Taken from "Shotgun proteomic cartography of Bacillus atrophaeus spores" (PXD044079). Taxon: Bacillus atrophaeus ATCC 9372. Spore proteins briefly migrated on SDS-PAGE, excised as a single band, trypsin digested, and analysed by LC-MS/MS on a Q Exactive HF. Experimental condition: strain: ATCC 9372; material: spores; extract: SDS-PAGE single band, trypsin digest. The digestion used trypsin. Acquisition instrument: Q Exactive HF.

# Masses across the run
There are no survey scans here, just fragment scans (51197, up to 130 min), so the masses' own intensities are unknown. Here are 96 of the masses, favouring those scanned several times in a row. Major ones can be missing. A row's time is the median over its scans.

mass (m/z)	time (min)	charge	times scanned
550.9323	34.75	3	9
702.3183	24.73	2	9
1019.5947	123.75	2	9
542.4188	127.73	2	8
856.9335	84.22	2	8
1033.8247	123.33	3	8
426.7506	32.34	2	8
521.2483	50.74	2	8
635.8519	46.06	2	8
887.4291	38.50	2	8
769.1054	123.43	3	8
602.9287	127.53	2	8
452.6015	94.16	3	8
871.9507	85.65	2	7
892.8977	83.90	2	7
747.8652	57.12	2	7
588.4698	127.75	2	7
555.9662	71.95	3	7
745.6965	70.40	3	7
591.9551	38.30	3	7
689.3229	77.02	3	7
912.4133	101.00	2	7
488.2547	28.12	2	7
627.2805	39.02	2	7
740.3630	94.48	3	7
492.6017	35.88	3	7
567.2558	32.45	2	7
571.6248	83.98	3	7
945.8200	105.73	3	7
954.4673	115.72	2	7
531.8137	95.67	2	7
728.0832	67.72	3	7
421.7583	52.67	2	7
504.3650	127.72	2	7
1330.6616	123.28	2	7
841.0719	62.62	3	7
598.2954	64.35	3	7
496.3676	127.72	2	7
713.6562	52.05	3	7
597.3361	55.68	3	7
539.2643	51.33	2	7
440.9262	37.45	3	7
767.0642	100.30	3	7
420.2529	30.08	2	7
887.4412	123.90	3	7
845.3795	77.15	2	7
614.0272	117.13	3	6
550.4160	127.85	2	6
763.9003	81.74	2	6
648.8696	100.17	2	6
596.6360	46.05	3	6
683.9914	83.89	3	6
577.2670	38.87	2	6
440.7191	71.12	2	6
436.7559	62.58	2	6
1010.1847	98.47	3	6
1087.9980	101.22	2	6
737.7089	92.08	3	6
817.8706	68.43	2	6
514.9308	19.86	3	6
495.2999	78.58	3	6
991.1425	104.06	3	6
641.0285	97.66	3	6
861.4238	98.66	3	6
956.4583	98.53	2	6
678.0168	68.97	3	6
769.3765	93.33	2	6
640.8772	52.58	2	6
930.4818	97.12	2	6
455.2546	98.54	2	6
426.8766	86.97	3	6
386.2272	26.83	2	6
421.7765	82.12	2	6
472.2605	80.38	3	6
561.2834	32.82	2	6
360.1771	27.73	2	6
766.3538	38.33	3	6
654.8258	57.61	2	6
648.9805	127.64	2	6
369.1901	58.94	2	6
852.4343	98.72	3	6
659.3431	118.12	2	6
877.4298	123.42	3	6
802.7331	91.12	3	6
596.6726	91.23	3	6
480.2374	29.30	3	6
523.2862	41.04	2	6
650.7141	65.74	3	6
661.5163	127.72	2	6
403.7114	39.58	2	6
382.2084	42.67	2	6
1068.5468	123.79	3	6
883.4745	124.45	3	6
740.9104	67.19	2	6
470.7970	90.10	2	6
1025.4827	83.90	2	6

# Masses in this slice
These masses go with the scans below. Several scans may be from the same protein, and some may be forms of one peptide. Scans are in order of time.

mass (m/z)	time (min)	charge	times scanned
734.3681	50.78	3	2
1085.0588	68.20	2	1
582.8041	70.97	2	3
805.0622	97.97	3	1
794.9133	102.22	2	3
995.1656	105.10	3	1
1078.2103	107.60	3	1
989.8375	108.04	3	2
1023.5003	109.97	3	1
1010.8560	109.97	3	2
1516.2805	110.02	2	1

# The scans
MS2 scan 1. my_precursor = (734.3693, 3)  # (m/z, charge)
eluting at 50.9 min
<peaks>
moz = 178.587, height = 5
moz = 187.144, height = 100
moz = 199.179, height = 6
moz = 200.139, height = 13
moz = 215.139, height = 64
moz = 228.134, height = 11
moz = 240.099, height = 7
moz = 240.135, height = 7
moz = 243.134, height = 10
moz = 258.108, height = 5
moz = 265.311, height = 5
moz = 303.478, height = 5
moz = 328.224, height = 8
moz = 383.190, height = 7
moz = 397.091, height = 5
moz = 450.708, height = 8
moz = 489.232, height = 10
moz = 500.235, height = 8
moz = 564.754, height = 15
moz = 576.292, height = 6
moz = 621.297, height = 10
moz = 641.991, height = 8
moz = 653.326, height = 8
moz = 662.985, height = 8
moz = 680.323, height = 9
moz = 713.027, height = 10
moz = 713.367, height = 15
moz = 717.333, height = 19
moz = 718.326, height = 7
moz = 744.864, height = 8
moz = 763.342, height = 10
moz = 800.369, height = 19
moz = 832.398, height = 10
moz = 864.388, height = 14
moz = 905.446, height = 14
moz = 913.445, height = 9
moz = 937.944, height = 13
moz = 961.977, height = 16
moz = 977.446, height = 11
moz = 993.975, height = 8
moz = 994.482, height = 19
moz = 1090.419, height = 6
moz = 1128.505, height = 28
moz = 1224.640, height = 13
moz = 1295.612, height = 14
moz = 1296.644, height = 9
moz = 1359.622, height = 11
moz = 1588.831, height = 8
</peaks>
Annotation:
- 717.333: y7
- 977.446: y9
- 489.232: y9^2
- 1359.622: y13
- 680.323: y13^2
- 993.975: y18^2
- 215.139: b2
- 328.224: b3
- 1224.640: b11
- 800.369: y15-NH3^2
- 961.977: y18-CH4SO^2
- 187.144: a2
- 240.099: int(EQ-H2O)
- 243.134: int(IE)
- 258.108: int(EQ)
- 383.190: int(PDAV)
- 500.235: int(IEQE)
Top candidate: TIIEQEKPDAVIM(ox)GHTAM(ox)GK, 90%
Source protein: Electron transfer flavoprotein subunit alpha (BATR1942_12020, A0ABM5LZP2)

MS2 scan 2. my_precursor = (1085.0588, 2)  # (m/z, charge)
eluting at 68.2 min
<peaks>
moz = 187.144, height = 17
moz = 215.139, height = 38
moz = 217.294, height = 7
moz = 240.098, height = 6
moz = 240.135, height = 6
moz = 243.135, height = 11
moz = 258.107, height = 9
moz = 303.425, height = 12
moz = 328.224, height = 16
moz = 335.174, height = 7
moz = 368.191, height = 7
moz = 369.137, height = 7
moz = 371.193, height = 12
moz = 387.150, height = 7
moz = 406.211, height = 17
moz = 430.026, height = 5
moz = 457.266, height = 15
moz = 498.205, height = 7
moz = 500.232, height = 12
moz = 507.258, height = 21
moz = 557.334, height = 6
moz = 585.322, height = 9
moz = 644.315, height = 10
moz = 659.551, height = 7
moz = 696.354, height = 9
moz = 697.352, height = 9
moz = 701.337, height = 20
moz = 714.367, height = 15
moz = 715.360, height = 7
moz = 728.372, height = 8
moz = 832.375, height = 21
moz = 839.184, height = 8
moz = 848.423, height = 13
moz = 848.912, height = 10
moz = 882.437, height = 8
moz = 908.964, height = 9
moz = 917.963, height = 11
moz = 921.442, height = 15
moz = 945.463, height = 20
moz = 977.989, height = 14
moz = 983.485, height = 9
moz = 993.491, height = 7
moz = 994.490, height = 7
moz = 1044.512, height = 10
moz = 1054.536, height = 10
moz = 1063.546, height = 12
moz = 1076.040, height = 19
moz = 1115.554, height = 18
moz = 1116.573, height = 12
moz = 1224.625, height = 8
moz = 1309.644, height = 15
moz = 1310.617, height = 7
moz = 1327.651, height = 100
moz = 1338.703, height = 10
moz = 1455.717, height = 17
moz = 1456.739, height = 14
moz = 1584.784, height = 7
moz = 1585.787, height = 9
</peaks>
Against scan 1, the neutral mass is about 31.98 Da lighter. The peaks in common include scan 1's b2, b3 and b11. Shifted by that mass, divided by the ion's charge: that scan's y9 to 945.463, y13 to 1327.651, y18^2 to 977.989.
Annotation:
- 335.174: y3
- 406.211: y4
- 507.258: y5
- 644.315: y6
- 701.337: y7
- 832.375: y8
- 945.463: y9
- 1115.554: y11
- 1327.651: y13
- 1455.717: y14
- 728.372: y14^2
- 1584.784: y15
- 921.442: y17^2
- 977.989: y18^2
- 215.139: b2
- 328.224: b3
- 457.266: b4
- 585.322: b5
- 714.367: b6
- 1054.536: b9
- 1224.625: b11
- 882.437: b16^2
- 917.963: b17^2
- 983.485: b18^2
- 1309.644: y13-H2O
- 1310.617: y13-NH3
- 848.423: y16-NH3^2
- 696.354: b6-H2O
- 908.964: b17-H2O^2
- 187.144: a2
- 1076.040: p-H2O^2
- 240.098: int(EQ-H2O)
- 243.135: int(IE)
- 258.107: int(EQ)
- 369.137: int(EQE-H2O)
- 371.193: int(IEQ)
- 387.150: int(EQE)
- 500.232: int(IEQE)
- 1585.787: y15 isotope
Top candidate: TIIEQEKPDAVIMGHTAMGK, 99%
Source protein: Electron transfer flavoprotein subunit alpha (BATR1942_12020, A0ABM5LZP2)

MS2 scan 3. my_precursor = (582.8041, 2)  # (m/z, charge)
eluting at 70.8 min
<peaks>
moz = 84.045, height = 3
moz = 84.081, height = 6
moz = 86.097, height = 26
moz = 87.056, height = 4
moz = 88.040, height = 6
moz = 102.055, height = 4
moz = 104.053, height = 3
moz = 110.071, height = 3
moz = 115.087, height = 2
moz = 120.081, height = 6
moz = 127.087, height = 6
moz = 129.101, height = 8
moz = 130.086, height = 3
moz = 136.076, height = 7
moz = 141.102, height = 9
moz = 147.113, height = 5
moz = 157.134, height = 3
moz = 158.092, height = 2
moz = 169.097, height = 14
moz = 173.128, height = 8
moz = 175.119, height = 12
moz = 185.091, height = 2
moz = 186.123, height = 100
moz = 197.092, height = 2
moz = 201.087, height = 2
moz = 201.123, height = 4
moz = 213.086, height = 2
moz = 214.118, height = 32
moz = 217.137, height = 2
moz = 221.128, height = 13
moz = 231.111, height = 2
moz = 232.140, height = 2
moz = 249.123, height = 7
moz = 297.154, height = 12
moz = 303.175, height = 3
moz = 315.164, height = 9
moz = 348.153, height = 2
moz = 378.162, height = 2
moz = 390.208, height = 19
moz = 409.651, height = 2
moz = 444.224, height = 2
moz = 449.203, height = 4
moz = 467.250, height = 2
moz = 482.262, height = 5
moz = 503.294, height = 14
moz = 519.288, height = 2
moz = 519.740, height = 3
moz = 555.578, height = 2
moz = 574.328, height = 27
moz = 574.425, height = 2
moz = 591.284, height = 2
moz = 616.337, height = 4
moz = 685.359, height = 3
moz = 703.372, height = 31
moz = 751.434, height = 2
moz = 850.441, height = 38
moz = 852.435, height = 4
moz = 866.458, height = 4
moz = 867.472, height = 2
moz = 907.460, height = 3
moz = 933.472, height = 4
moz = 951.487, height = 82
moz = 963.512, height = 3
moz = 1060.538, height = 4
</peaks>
Annotation:
- 175.119: y1
- 232.140: y2
- 303.175: y3
- 390.208: y4
- 503.294: y5
- 574.328: y6
- 703.372: y7
- 850.441: y8
- 951.487: y9
- 214.118: b2
- 315.164: b3
- 933.472: b9
- 158.092: y1-NH3
- 685.359: y7-H2O
- 197.092: b2-NH3
- 297.154: b3-H2O
- 444.224: b4-H2O
- 87.056: a1
- 186.123: a2
- 173.128: int(VT-CO)
- 201.087: int(EA)
- 201.123: int(VT)
- 221.128: int(TF-CO)
- 231.111: int(TF-H2O)
- 249.123: int(TF)
- 348.153: int(FEA)
- 449.203: int(TFEA)
- 84.045: imm(E-H2O)
- 86.097: imm(L/I)
- 102.055: imm(E)
- 120.081: imm(F)
Top candidate: NVTFEAISAGR, 99%
Source protein: Electron transfer flavoprotein subunit alpha (BATR1942_12020, A0ABM5LZP2)

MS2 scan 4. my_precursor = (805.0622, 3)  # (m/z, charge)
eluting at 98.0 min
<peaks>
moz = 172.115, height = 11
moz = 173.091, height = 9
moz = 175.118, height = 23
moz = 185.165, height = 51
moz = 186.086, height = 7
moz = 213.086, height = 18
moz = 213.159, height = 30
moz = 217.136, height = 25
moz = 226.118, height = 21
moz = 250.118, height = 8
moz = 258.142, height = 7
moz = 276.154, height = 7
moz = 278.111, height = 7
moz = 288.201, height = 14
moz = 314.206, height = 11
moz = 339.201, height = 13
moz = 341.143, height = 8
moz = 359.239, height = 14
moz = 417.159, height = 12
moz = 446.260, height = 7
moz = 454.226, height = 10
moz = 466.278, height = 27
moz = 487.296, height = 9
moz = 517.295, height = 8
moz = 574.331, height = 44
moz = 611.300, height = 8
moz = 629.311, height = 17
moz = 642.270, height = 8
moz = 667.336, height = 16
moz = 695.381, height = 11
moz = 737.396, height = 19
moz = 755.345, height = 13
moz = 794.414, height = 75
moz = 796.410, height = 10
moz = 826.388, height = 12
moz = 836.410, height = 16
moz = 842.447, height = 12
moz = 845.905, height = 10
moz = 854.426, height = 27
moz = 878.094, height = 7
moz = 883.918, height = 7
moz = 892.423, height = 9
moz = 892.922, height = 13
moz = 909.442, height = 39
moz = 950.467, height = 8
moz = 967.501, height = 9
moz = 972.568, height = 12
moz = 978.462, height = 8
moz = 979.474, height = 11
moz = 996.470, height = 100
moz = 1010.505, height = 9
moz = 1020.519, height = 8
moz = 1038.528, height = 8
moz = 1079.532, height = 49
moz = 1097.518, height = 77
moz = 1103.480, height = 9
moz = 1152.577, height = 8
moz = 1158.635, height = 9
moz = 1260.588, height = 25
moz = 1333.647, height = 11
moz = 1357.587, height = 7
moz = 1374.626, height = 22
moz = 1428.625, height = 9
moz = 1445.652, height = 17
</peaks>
Annotation:
- 175.118: y1
- 288.201: y2
- 359.239: y3
- 487.296: y4
- 574.331: y5
- 737.396: y6
- 794.414: y7
- 909.442: y8
- 996.470: y9
- 1097.518: y10
- 1260.588: y11
- 1374.626: y12
- 1445.652: y13
- 892.423: y16^2
- 213.159: b2
- 314.206: b3
- 629.311: b6
- 854.426: b8
- 967.501: b9
- 1038.528: b10
- 1152.577: b11
- 978.462: y9-H2O
- 1357.587: y12-NH3
- 1428.625: y13-NH3
- 883.918: y16-NH3^2
- 611.300: b6-H2O
- 836.410: b8-H2O
- 950.467: b9-NH3
- 1020.519: b10-H2O
- 185.165: a2
- 173.091: int(TA)
- 186.086: int(AN)
- 213.086: int(DP)
- 226.118: int(PQ)
- 250.118: int(NY-CO)
- 278.111: int(NY)
- 339.201: int(PQL)
- 341.143: int(DPQ)
- 417.159: int(TAED)
- 454.226: int(DPQL)
- 892.922: y16^2 isotope
- 979.474: y9-H2O isotope
Top candidate: VLTAEDPQLANYTSDGYSQALR via the M+1 peak, 99%
Source protein: Electron transfer flavoprotein subunit alpha (BATR1942_12020, A0ABM5LZP2)

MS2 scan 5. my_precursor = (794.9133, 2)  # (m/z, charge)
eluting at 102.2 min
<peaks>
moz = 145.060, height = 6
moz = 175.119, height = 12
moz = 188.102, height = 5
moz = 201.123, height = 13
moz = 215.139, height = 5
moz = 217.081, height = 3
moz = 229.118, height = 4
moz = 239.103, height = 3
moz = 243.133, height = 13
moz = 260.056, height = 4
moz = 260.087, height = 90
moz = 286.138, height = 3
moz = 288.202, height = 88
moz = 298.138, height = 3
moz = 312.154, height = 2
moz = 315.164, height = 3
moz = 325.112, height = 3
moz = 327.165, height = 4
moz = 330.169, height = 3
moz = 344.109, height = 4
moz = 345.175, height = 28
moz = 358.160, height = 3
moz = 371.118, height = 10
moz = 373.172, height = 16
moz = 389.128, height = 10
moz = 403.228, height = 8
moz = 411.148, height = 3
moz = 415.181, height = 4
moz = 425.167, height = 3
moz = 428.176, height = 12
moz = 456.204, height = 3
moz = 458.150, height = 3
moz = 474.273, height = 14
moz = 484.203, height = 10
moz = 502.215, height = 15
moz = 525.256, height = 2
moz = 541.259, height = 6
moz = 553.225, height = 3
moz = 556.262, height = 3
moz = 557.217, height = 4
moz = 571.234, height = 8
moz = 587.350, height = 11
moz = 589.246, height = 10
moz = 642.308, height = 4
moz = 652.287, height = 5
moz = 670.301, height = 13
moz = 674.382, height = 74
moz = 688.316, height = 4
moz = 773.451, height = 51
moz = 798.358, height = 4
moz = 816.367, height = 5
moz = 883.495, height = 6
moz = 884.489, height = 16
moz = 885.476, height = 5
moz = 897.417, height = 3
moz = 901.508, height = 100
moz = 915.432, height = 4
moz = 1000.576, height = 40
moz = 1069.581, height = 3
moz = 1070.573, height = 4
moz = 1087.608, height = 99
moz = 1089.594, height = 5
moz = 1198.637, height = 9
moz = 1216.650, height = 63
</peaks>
Annotation:
- 175.119: y1
- 288.202: y2
- 403.228: y3
- 587.350: y5
- 674.382: y6
- 773.451: y7
- 901.508: y8
- 1000.576: y9
- 1087.608: y10
- 1216.650: y11
- 145.060: b2
- 260.087: b3
- 373.172: b4
- 502.215: b5
- 589.246: b6
- 688.316: b7
- 816.367: b8
- 915.432: b9
- 883.495: y8-H2O
- 884.489: y8-NH3
- 1070.573: y10-NH3
- 1198.637: y11-H2O
- 484.203: b5-H2O
- 571.234: b6-H2O
- 670.301: b7-H2O
- 798.358: b8-H2O
- 345.175: a4
- 201.123: int(SI)
- 215.139: int(IE-CO)
- 217.081: int(ES)
- 229.118: int(DI)
- 243.133: int(IE)
- 286.138: int(GDI)
- 315.164: int(SVQ)
- 358.160: int(DIE)
- 415.181: int(GDIE)
Top candidate: SGDIESVQVSIADLR, 99%
Source protein: Electron transfer flavoprotein subunit alpha (BATR1942_12020, A0ABM5LZP2)

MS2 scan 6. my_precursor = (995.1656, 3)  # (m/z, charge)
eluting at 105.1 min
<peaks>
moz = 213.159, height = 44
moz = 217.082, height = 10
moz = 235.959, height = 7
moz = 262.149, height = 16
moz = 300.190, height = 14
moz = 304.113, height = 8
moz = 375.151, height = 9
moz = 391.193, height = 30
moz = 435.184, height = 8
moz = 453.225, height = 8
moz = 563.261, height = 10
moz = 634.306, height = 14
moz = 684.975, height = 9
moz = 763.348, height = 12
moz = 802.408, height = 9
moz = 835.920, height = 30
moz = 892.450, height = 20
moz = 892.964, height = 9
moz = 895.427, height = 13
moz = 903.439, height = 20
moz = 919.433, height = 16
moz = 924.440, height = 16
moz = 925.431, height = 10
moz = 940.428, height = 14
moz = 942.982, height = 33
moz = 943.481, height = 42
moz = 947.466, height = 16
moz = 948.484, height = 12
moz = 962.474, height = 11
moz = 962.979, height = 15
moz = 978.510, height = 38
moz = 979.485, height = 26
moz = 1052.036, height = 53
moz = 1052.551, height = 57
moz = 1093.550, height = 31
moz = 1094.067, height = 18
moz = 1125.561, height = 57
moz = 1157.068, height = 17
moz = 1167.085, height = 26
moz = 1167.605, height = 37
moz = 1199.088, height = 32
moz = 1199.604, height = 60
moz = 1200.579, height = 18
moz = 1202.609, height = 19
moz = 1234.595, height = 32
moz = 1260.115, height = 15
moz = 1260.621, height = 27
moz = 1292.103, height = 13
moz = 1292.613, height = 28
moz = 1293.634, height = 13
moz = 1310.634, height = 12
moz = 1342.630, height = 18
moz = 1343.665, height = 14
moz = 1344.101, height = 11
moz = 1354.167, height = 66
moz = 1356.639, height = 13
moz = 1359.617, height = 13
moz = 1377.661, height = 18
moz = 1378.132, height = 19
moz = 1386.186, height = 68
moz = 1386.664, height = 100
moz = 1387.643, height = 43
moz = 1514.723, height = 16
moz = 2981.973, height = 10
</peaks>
Annotation:
- 262.149: y2
- 391.193: y3
- 634.306: y5
- 763.348: y6
- 947.466: y8
- 1514.723: y13
- 835.920: y14^2
- 892.450: y15^2
- 942.982: y16^2
- 978.510: y17^2
- 1052.036: y18^2
- 1125.561: y19^2
- 1199.088: y20^2
- 1234.595: y21^2
- 1292.103: y22^2
- 1342.630: y23^2
- 895.427: y23^3
- 1386.186: y24^2
- 924.440: y24^3
- 213.159: b2
- 300.190: b3
- 1200.579: b11
- 1093.550: y19-CH4SO^2
- 1202.609: y21-CH4SO^2
- 1260.115: y22-CH4SO^2
- 1354.167: y24-CH4SO^2
- 1377.661: y24-NH3^2
- 1167.085: b21-NH3^2
- 304.113: int(STD)
- 375.151: int(STDA)
- 435.184: int(TDAF)
- 943.481: y16^2 isotope
- 1260.621: y22-CH4SO^2 isotope
- 1292.613: y22^2 isotope
Top candidate: VISTDAFM(ox)FATIRPNNIEALEKDESR, 99%
Source protein: Electron transfer flavoprotein subunit alpha (BATR1942_12020, A0ABM5LZP2)

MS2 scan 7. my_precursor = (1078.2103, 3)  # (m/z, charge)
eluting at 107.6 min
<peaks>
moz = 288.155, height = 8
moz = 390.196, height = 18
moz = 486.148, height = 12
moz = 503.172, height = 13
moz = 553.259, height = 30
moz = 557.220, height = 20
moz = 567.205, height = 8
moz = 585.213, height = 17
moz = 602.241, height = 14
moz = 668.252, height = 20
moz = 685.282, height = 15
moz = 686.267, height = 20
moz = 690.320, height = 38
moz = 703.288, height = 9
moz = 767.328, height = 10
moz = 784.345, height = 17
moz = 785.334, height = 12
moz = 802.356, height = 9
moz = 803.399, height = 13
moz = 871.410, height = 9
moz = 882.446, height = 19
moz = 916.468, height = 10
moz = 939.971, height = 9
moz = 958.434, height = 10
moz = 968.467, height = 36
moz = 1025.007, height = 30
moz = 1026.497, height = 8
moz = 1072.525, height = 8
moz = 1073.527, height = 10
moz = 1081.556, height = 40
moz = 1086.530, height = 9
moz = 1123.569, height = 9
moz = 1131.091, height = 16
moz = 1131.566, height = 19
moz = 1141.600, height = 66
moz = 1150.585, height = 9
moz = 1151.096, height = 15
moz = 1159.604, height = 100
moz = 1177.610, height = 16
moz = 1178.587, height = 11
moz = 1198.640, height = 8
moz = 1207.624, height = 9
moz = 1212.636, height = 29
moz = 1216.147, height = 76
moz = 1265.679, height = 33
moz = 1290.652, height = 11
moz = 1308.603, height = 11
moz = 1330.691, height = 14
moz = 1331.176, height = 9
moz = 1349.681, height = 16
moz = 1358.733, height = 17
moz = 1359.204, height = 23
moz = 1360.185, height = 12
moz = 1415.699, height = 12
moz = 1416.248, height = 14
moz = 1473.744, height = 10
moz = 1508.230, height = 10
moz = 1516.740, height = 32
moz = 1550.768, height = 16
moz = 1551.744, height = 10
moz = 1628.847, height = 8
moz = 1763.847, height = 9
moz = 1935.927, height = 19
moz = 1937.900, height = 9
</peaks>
Annotation:
- 390.196: y4
- 553.259: y5
- 690.320: y6
- 803.399: y7
- 1141.600: y10
- 1212.636: y11
- 1349.681: y12
- 1550.768: y14
- 1763.847: y16
- 882.446: y16^2
- 939.971: y17^2
- 1935.927: y18
- 968.467: y18^2
- 1025.007: y19^2
- 1081.556: y20^2
- 1131.091: y21^2
- 1159.604: y22^2
- 1216.147: y23^2
- 1265.679: y24^2
- 1516.740: y29^2
- 288.155: b3
- 703.288: b7
- 802.356: b8
- 1123.569: y10-H2O
- 1150.585: y22-H2O^2
- 1151.096: y22-NH3^2
- 1207.624: y23-NH3^2
- 1508.230: y29-NH3^2
- 557.220: b6-NH3
- 685.282: b7-H2O
- 686.267: b7-NH3
- 784.345: b8-H2O
- 785.334: b8-NH3
- 1086.530: b22-NH3^2
- 1072.525: p-NH3^3
Top candidate: TVSDNGEVIGVLIGDNVSNHAPQLIHYGADK, 99%
Source protein: Electron transfer flavoprotein subunit alpha (BATR1942_12020, A0ABM5LZP2)

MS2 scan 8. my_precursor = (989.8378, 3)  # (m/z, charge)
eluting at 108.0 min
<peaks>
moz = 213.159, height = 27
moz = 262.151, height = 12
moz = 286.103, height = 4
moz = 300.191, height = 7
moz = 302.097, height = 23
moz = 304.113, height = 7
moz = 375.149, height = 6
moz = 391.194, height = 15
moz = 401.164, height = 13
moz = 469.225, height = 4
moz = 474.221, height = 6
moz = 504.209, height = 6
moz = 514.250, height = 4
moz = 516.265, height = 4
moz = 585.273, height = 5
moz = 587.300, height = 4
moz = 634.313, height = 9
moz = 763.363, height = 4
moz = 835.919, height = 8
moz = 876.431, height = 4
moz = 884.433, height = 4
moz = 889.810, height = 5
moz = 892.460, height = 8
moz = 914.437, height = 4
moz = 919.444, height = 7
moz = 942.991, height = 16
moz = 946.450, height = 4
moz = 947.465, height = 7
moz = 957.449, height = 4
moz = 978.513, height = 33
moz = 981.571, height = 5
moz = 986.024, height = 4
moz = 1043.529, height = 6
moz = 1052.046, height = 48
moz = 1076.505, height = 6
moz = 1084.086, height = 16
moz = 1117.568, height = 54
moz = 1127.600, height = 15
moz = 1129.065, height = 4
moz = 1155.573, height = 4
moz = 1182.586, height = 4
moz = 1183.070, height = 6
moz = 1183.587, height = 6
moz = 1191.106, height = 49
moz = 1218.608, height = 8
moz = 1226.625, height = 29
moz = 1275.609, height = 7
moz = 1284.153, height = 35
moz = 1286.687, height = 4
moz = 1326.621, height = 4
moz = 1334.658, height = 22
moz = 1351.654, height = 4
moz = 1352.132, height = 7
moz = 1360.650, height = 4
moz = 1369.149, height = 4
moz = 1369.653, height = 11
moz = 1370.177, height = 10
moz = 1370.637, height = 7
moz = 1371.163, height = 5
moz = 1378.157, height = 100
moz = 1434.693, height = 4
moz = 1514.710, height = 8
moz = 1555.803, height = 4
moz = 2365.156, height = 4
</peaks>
Relative to scan 6, this peptide measures about 15.98 Da lighter. Recurring here: scan 6's y5, y6, y8, y14^2, y15^2, y16^2, y17^2 and y18^2. Moved by the same mass, divided by the ion's charge: that scan's y19^2 to 1117.568, y20^2 to 1191.106, y21^2 to 1226.625, y23^2 to 1334.658.
Annotation:
- 262.151: y2
- 391.194: y3
- 634.313: y5
- 763.363: y6
- 876.431: y7
- 947.465: y8
- 1076.505: y9
- 835.919: y14^2
- 892.460: y15^2
- 942.991: y16^2
- 978.513: y17^2
- 1052.046: y18^2
- 1117.568: y19^2
- 1191.106: y20^2
- 1226.625: y21^2
- 1284.153: y22^2
- 1334.658: y23^2
- 1378.157: y24^2
- 1434.693: y25^2
- 213.159: b2
- 300.191: b3
- 516.265: b5
- 587.300: b6
- 1043.529: y18-NH3^2
- 1182.586: y20-NH3^2
- 1275.609: y22-NH3^2
- 1369.149: y24-H2O^2
- 1369.653: y24-NH3^2
- 286.103: int(STD-H2O)
- 304.113: int(STD)
- 375.149: int(STDA)
Top candidate: VISTDAFMFATIRPNNIEALEKDESR, 99%
Source protein: Electron transfer flavoprotein subunit alpha (BATR1942_12020, A0ABM5LZP2)

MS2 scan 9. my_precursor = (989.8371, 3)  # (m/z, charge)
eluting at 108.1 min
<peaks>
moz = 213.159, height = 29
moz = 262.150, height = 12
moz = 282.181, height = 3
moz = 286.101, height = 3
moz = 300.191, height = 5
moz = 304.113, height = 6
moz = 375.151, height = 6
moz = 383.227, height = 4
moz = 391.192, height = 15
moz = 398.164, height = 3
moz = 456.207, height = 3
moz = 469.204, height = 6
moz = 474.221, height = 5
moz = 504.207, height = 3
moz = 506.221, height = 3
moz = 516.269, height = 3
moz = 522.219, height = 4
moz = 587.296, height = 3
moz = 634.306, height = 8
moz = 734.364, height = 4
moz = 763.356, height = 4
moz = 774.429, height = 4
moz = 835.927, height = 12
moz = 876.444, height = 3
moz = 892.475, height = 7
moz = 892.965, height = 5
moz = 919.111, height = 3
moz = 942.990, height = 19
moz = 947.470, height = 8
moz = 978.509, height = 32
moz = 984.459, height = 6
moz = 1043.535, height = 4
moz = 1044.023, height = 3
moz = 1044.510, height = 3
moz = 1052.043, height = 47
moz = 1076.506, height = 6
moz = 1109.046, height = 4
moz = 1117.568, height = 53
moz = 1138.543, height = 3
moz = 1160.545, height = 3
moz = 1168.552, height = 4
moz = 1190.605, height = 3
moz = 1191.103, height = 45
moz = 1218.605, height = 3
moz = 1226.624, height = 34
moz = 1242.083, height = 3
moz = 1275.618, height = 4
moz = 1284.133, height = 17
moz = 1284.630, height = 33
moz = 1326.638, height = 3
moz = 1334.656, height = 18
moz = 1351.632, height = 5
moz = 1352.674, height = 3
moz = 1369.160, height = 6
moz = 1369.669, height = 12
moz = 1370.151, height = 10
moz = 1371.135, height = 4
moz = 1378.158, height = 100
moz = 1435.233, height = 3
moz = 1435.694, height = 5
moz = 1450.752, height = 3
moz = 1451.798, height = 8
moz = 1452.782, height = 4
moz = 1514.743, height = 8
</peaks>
Same precursor as scan 8 and at about the same time. Recurring here: scan 8's y17^2, y18^2, y19^2, y20^2, y21^2, y22^2, y23^2 and y24^2.
Annotation:
- 262.150: y2
- 391.192: y3
- 506.221: y4
- 634.306: y5
- 763.356: y6
- 876.444: y7
- 947.470: y8
- 1076.506: y9
- 1514.743: y13
- 835.927: y14^2
- 892.475: y15^2
- 942.990: y16^2
- 978.509: y17^2
- 1052.043: y18^2
- 1117.568: y19^2
- 1191.103: y20^2
- 1226.624: y21^2
- 1284.133: y22^2
- 1334.656: y23^2
- 1378.158: y24^2
- 919.111: y24^3
- 213.159: b2
- 300.191: b3
- 516.269: b5
- 587.296: b6
- 734.364: b7
- 1043.535: y18-NH3^2
- 1109.046: y19-NH3^2
- 1275.618: y22-NH3^2
- 1369.160: y24-H2O^2
- 1369.669: y24-NH3^2
- 282.181: b3-H2O
- 383.227: b4-H2O
- 286.101: int(STD-H2O)
- 304.113: int(STD)
- 375.151: int(STDA)
- 1284.630: y22^2 isotope
Top candidate: VISTDAFMFATIRPNNIEALEKDESR, 99%
Source protein: Electron transfer flavoprotein subunit alpha (BATR1942_12020, A0ABM5LZP2)

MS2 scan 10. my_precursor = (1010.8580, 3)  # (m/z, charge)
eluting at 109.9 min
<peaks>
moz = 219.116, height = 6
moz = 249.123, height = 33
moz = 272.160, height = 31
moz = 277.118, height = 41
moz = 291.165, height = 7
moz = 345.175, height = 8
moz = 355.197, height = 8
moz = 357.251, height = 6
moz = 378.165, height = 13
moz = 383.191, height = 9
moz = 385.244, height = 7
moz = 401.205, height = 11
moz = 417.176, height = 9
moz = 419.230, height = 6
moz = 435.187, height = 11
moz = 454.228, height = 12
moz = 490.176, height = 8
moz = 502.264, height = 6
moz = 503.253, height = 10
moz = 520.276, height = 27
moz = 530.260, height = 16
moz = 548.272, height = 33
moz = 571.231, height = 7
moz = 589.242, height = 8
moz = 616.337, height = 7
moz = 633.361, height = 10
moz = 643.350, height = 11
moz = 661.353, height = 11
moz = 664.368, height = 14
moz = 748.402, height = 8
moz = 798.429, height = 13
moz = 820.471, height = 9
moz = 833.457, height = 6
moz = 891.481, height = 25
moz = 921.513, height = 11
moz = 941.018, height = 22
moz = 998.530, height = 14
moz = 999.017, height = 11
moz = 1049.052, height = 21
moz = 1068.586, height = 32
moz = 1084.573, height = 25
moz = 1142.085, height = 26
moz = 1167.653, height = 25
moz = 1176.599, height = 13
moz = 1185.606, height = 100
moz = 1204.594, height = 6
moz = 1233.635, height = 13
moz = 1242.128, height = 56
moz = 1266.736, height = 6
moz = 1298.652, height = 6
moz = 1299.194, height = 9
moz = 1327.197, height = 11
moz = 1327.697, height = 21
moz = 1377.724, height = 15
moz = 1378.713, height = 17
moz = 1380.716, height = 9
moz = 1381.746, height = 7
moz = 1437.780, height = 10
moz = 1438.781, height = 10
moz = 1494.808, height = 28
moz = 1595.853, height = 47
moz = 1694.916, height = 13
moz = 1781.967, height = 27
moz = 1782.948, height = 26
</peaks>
Annotation:
- 291.165: y3
- 454.228: y4
- 664.368: y6
- 820.471: y7
- 921.513: y8
- 1068.586: y9
- 1167.653: y10
- 1266.736: y11
- 1437.780: y13
- 1494.808: y14
- 1595.853: y15
- 798.429: y15^2
- 1694.916: y16
- 1781.967: y17
- 891.481: y17^2
- 941.018: y18^2
- 998.530: y19^2
- 1049.052: y20^2
- 1084.573: y21^2
- 1142.085: y22^2
- 1185.606: y23^2
- 1242.128: y24^2
- 1327.197: y26^2
- 1377.724: y27^2
- 277.118: b2
- 378.165: b3
- 435.187: b4
- 548.272: b5
- 661.353: b6
- 1176.599: y23-H2O^2
- 1233.635: y24-NH3^2
- 417.176: b4-H2O
- 530.260: b5-H2O
- 643.350: b6-H2O
- 249.123: a2
- 520.276: a5
- 633.361: a6
- 272.160: int(TGL)
- 345.175: int(SVTG)
- 385.244: int(TGLI)
- 401.205: int(ETGL)
- 1327.697: y26^2 isotope
- 1438.781: y13 isotope
Top candidate: FETGLISDATDVSVTGGNVVFTRPIYSGK, 90%
Source protein: Electron transfer flavoprotein subunit alpha (BATR1942_12020, A0ABM5LZP2)

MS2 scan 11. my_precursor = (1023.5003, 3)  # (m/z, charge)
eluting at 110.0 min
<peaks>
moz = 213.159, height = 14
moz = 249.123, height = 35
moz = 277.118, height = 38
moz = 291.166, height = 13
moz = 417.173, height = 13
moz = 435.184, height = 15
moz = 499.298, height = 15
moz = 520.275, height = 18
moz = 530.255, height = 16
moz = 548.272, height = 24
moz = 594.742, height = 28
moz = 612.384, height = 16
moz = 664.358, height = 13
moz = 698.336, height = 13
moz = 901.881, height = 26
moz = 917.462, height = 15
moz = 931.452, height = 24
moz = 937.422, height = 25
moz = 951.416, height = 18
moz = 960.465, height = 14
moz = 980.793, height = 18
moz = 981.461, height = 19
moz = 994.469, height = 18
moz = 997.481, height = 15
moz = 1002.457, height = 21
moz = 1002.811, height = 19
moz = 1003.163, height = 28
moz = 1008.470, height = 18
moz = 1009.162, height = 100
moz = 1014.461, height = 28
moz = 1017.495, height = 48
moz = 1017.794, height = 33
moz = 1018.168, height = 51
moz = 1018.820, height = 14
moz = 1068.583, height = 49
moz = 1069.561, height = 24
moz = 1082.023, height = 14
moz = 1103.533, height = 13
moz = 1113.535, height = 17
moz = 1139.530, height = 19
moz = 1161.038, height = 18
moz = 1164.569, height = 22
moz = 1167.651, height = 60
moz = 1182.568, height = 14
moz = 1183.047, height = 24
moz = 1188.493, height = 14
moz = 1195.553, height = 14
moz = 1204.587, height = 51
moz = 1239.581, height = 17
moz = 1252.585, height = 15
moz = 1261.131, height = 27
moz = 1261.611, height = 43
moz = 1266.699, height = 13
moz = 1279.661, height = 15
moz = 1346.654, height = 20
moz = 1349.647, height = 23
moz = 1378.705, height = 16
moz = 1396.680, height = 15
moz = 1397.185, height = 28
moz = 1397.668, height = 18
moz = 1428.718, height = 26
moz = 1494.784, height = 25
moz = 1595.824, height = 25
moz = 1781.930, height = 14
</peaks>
Relative to scan 10, the neutral mass is about 37.93 Da heavier. Recurring here: scan 10's b5, y3, y6, y9, y10, y14, y15 and y17. Moved by the same mass, divided by the ion's charge: scan 10's y19^2 to 1017.495, y21^2 to 1103.533, y22^2 to 1161.038, y23^2 to 1204.587, y27^2 to 1396.680.
Annotation:
- 291.166: y3
- 664.358: y6
- 1068.583: y9
- 1167.651: y10
- 1266.699: y11
- 1494.784: y14
- 1595.824: y15
- 1781.930: y17
- 1017.495: y19^2
- 1103.533: y21^2
- 1161.038: y22^2
- 1204.587: y23^2
- 1261.131: y24^2
- 1396.680: y27^2
- 931.452: y27^3
- 277.118: b2
- 435.184: b4
- 548.272: b5
- 1188.493: b11
- 1008.470: y19-H2O^2
- 1195.553: y23-H2O^2
- 1252.585: y24-NH3^2
- 417.173: b4-H2O
- 530.255: b5-H2O
- 249.123: a2
- 520.275: a5
- 1397.185: y27^2 isotope
Top candidate: FETGLISDATDVSVTGGNVVFTRPIYSGK plus a calcium ion in place of two protons (+37.947 Da), site not determined, 90%
Source protein: Electron transfer flavoprotein subunit alpha (BATR1942_12020, A0ABM5LZP2)

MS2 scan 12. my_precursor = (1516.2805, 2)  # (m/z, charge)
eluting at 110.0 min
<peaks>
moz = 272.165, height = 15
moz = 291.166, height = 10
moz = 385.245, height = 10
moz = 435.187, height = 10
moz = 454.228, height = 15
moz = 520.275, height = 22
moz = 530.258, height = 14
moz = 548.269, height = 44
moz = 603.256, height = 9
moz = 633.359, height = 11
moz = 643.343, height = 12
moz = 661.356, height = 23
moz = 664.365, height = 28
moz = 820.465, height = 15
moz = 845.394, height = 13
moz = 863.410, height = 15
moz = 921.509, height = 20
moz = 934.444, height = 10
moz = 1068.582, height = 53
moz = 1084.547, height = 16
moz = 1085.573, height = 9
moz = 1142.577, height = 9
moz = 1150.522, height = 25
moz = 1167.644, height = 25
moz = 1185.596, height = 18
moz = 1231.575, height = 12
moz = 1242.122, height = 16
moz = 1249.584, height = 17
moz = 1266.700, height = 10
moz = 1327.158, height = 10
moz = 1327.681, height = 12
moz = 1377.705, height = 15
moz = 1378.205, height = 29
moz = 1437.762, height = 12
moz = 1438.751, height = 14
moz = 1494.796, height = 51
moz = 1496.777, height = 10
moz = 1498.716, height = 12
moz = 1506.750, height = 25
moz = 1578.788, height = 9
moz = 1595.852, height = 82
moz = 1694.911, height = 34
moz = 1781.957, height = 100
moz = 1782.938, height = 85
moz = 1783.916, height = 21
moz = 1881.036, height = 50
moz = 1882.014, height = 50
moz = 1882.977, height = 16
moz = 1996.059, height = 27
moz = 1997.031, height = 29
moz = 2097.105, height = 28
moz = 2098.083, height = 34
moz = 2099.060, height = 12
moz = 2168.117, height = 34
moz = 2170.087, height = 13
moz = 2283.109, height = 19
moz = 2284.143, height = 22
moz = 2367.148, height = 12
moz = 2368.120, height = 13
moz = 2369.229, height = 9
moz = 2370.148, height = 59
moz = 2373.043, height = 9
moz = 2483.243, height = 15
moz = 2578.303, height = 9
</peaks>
Annotation:
- 291.166: y3
- 454.228: y4
- 664.365: y6
- 820.465: y7
- 921.509: y8
- 1068.582: y9
- 1167.644: y10
- 1266.700: y11
- 1437.762: y13
- 1494.796: y14
- 1595.852: y15
- 1694.911: y16
- 1781.957: y17
- 1881.036: y18
- 1996.059: y19
- 2097.105: y20
- 2168.117: y21
- 2370.148: y23
- 1185.596: y23^2
- 2483.243: y24
- 1242.122: y24^2
- 1377.705: y27^2
- 435.187: b4
- 548.269: b5
- 661.356: b6
- 863.410: b8
- 934.444: b9
- 1150.522: b11
- 1249.584: b12
- 2367.148: b23
- 2578.303: y25-H2O
- 530.258: b5-H2O
- 643.343: b6-H2O
- 845.394: b8-H2O
- 1231.575: b12-H2O
- 520.275: a5
- 633.359: a6
- 1506.750: p-H2O^2
- 385.245: int(TGLI)
- 1378.205: y27^2 isotope
Top candidate: FETGLISDATDVSVTGGNVVFTRPIYSGK via the M+1 peak, 99%
Source protein: Electron transfer flavoprotein subunit alpha (BATR1942_12020, A0ABM5LZP2)

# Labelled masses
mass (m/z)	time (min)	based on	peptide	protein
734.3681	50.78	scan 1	TIIEQEKPDAVIM(ox)GHTAM(ox)GK	Electron transfer flavoprotein subunit alpha (A0ABM5LZP2)
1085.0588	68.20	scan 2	TIIEQEKPDAVIMGHTAMGK	Electron transfer flavoprotein subunit alpha (A0ABM5LZP2)
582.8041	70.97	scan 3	NVTFEAISAGR	Electron transfer flavoprotein subunit alpha (A0ABM5LZP2)
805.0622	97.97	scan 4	VLTAEDPQLANYTSDGYSQALR via the M+1 peak	Electron transfer flavoprotein subunit alpha (A0ABM5LZP2)
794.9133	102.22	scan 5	SGDIESVQVSIADLR	Electron transfer flavoprotein subunit alpha (A0ABM5LZP2)
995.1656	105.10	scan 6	VISTDAFM(ox)FATIRPNNIEALEKDESR	Electron transfer flavoprotein subunit alpha (A0ABM5LZP2)
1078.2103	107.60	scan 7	TVSDNGEVIGVLIGDNVSNHAPQLIHYGADK	Electron transfer flavoprotein subunit alpha (A0ABM5LZP2)
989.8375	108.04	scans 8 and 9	VISTDAFMFATIRPNNIEALEKDESR	Electron transfer flavoprotein subunit alpha (A0ABM5LZP2)
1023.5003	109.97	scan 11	FETGLISDATDVSVTGGNVVFTRPIYSGK, carrying a calcium ion in place of two protons (+37.947 Da) at an undetermined site	Electron transfer flavoprotein subunit alpha (A0ABM5LZP2)
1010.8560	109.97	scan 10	FETGLISDATDVSVTGGNVVFTRPIYSGK	Electron transfer flavoprotein subunit alpha (A0ABM5LZP2)
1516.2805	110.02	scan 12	FETGLISDATDVSVTGGNVVFTRPIYSGK via the M+1 peak	Electron transfer flavoprotein subunit alpha (A0ABM5LZP2)

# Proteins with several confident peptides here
- Scans 1, 2, 3, 4, 5, 6, 7, 8, 9, 10, 11 and 12: 7 peptides of Electron transfer flavoprotein subunit alpha (BATR1942_12020, A0ABM5LZP2). These scans cover residues 18-101, 111-139 and 144-184 of its 325 residues.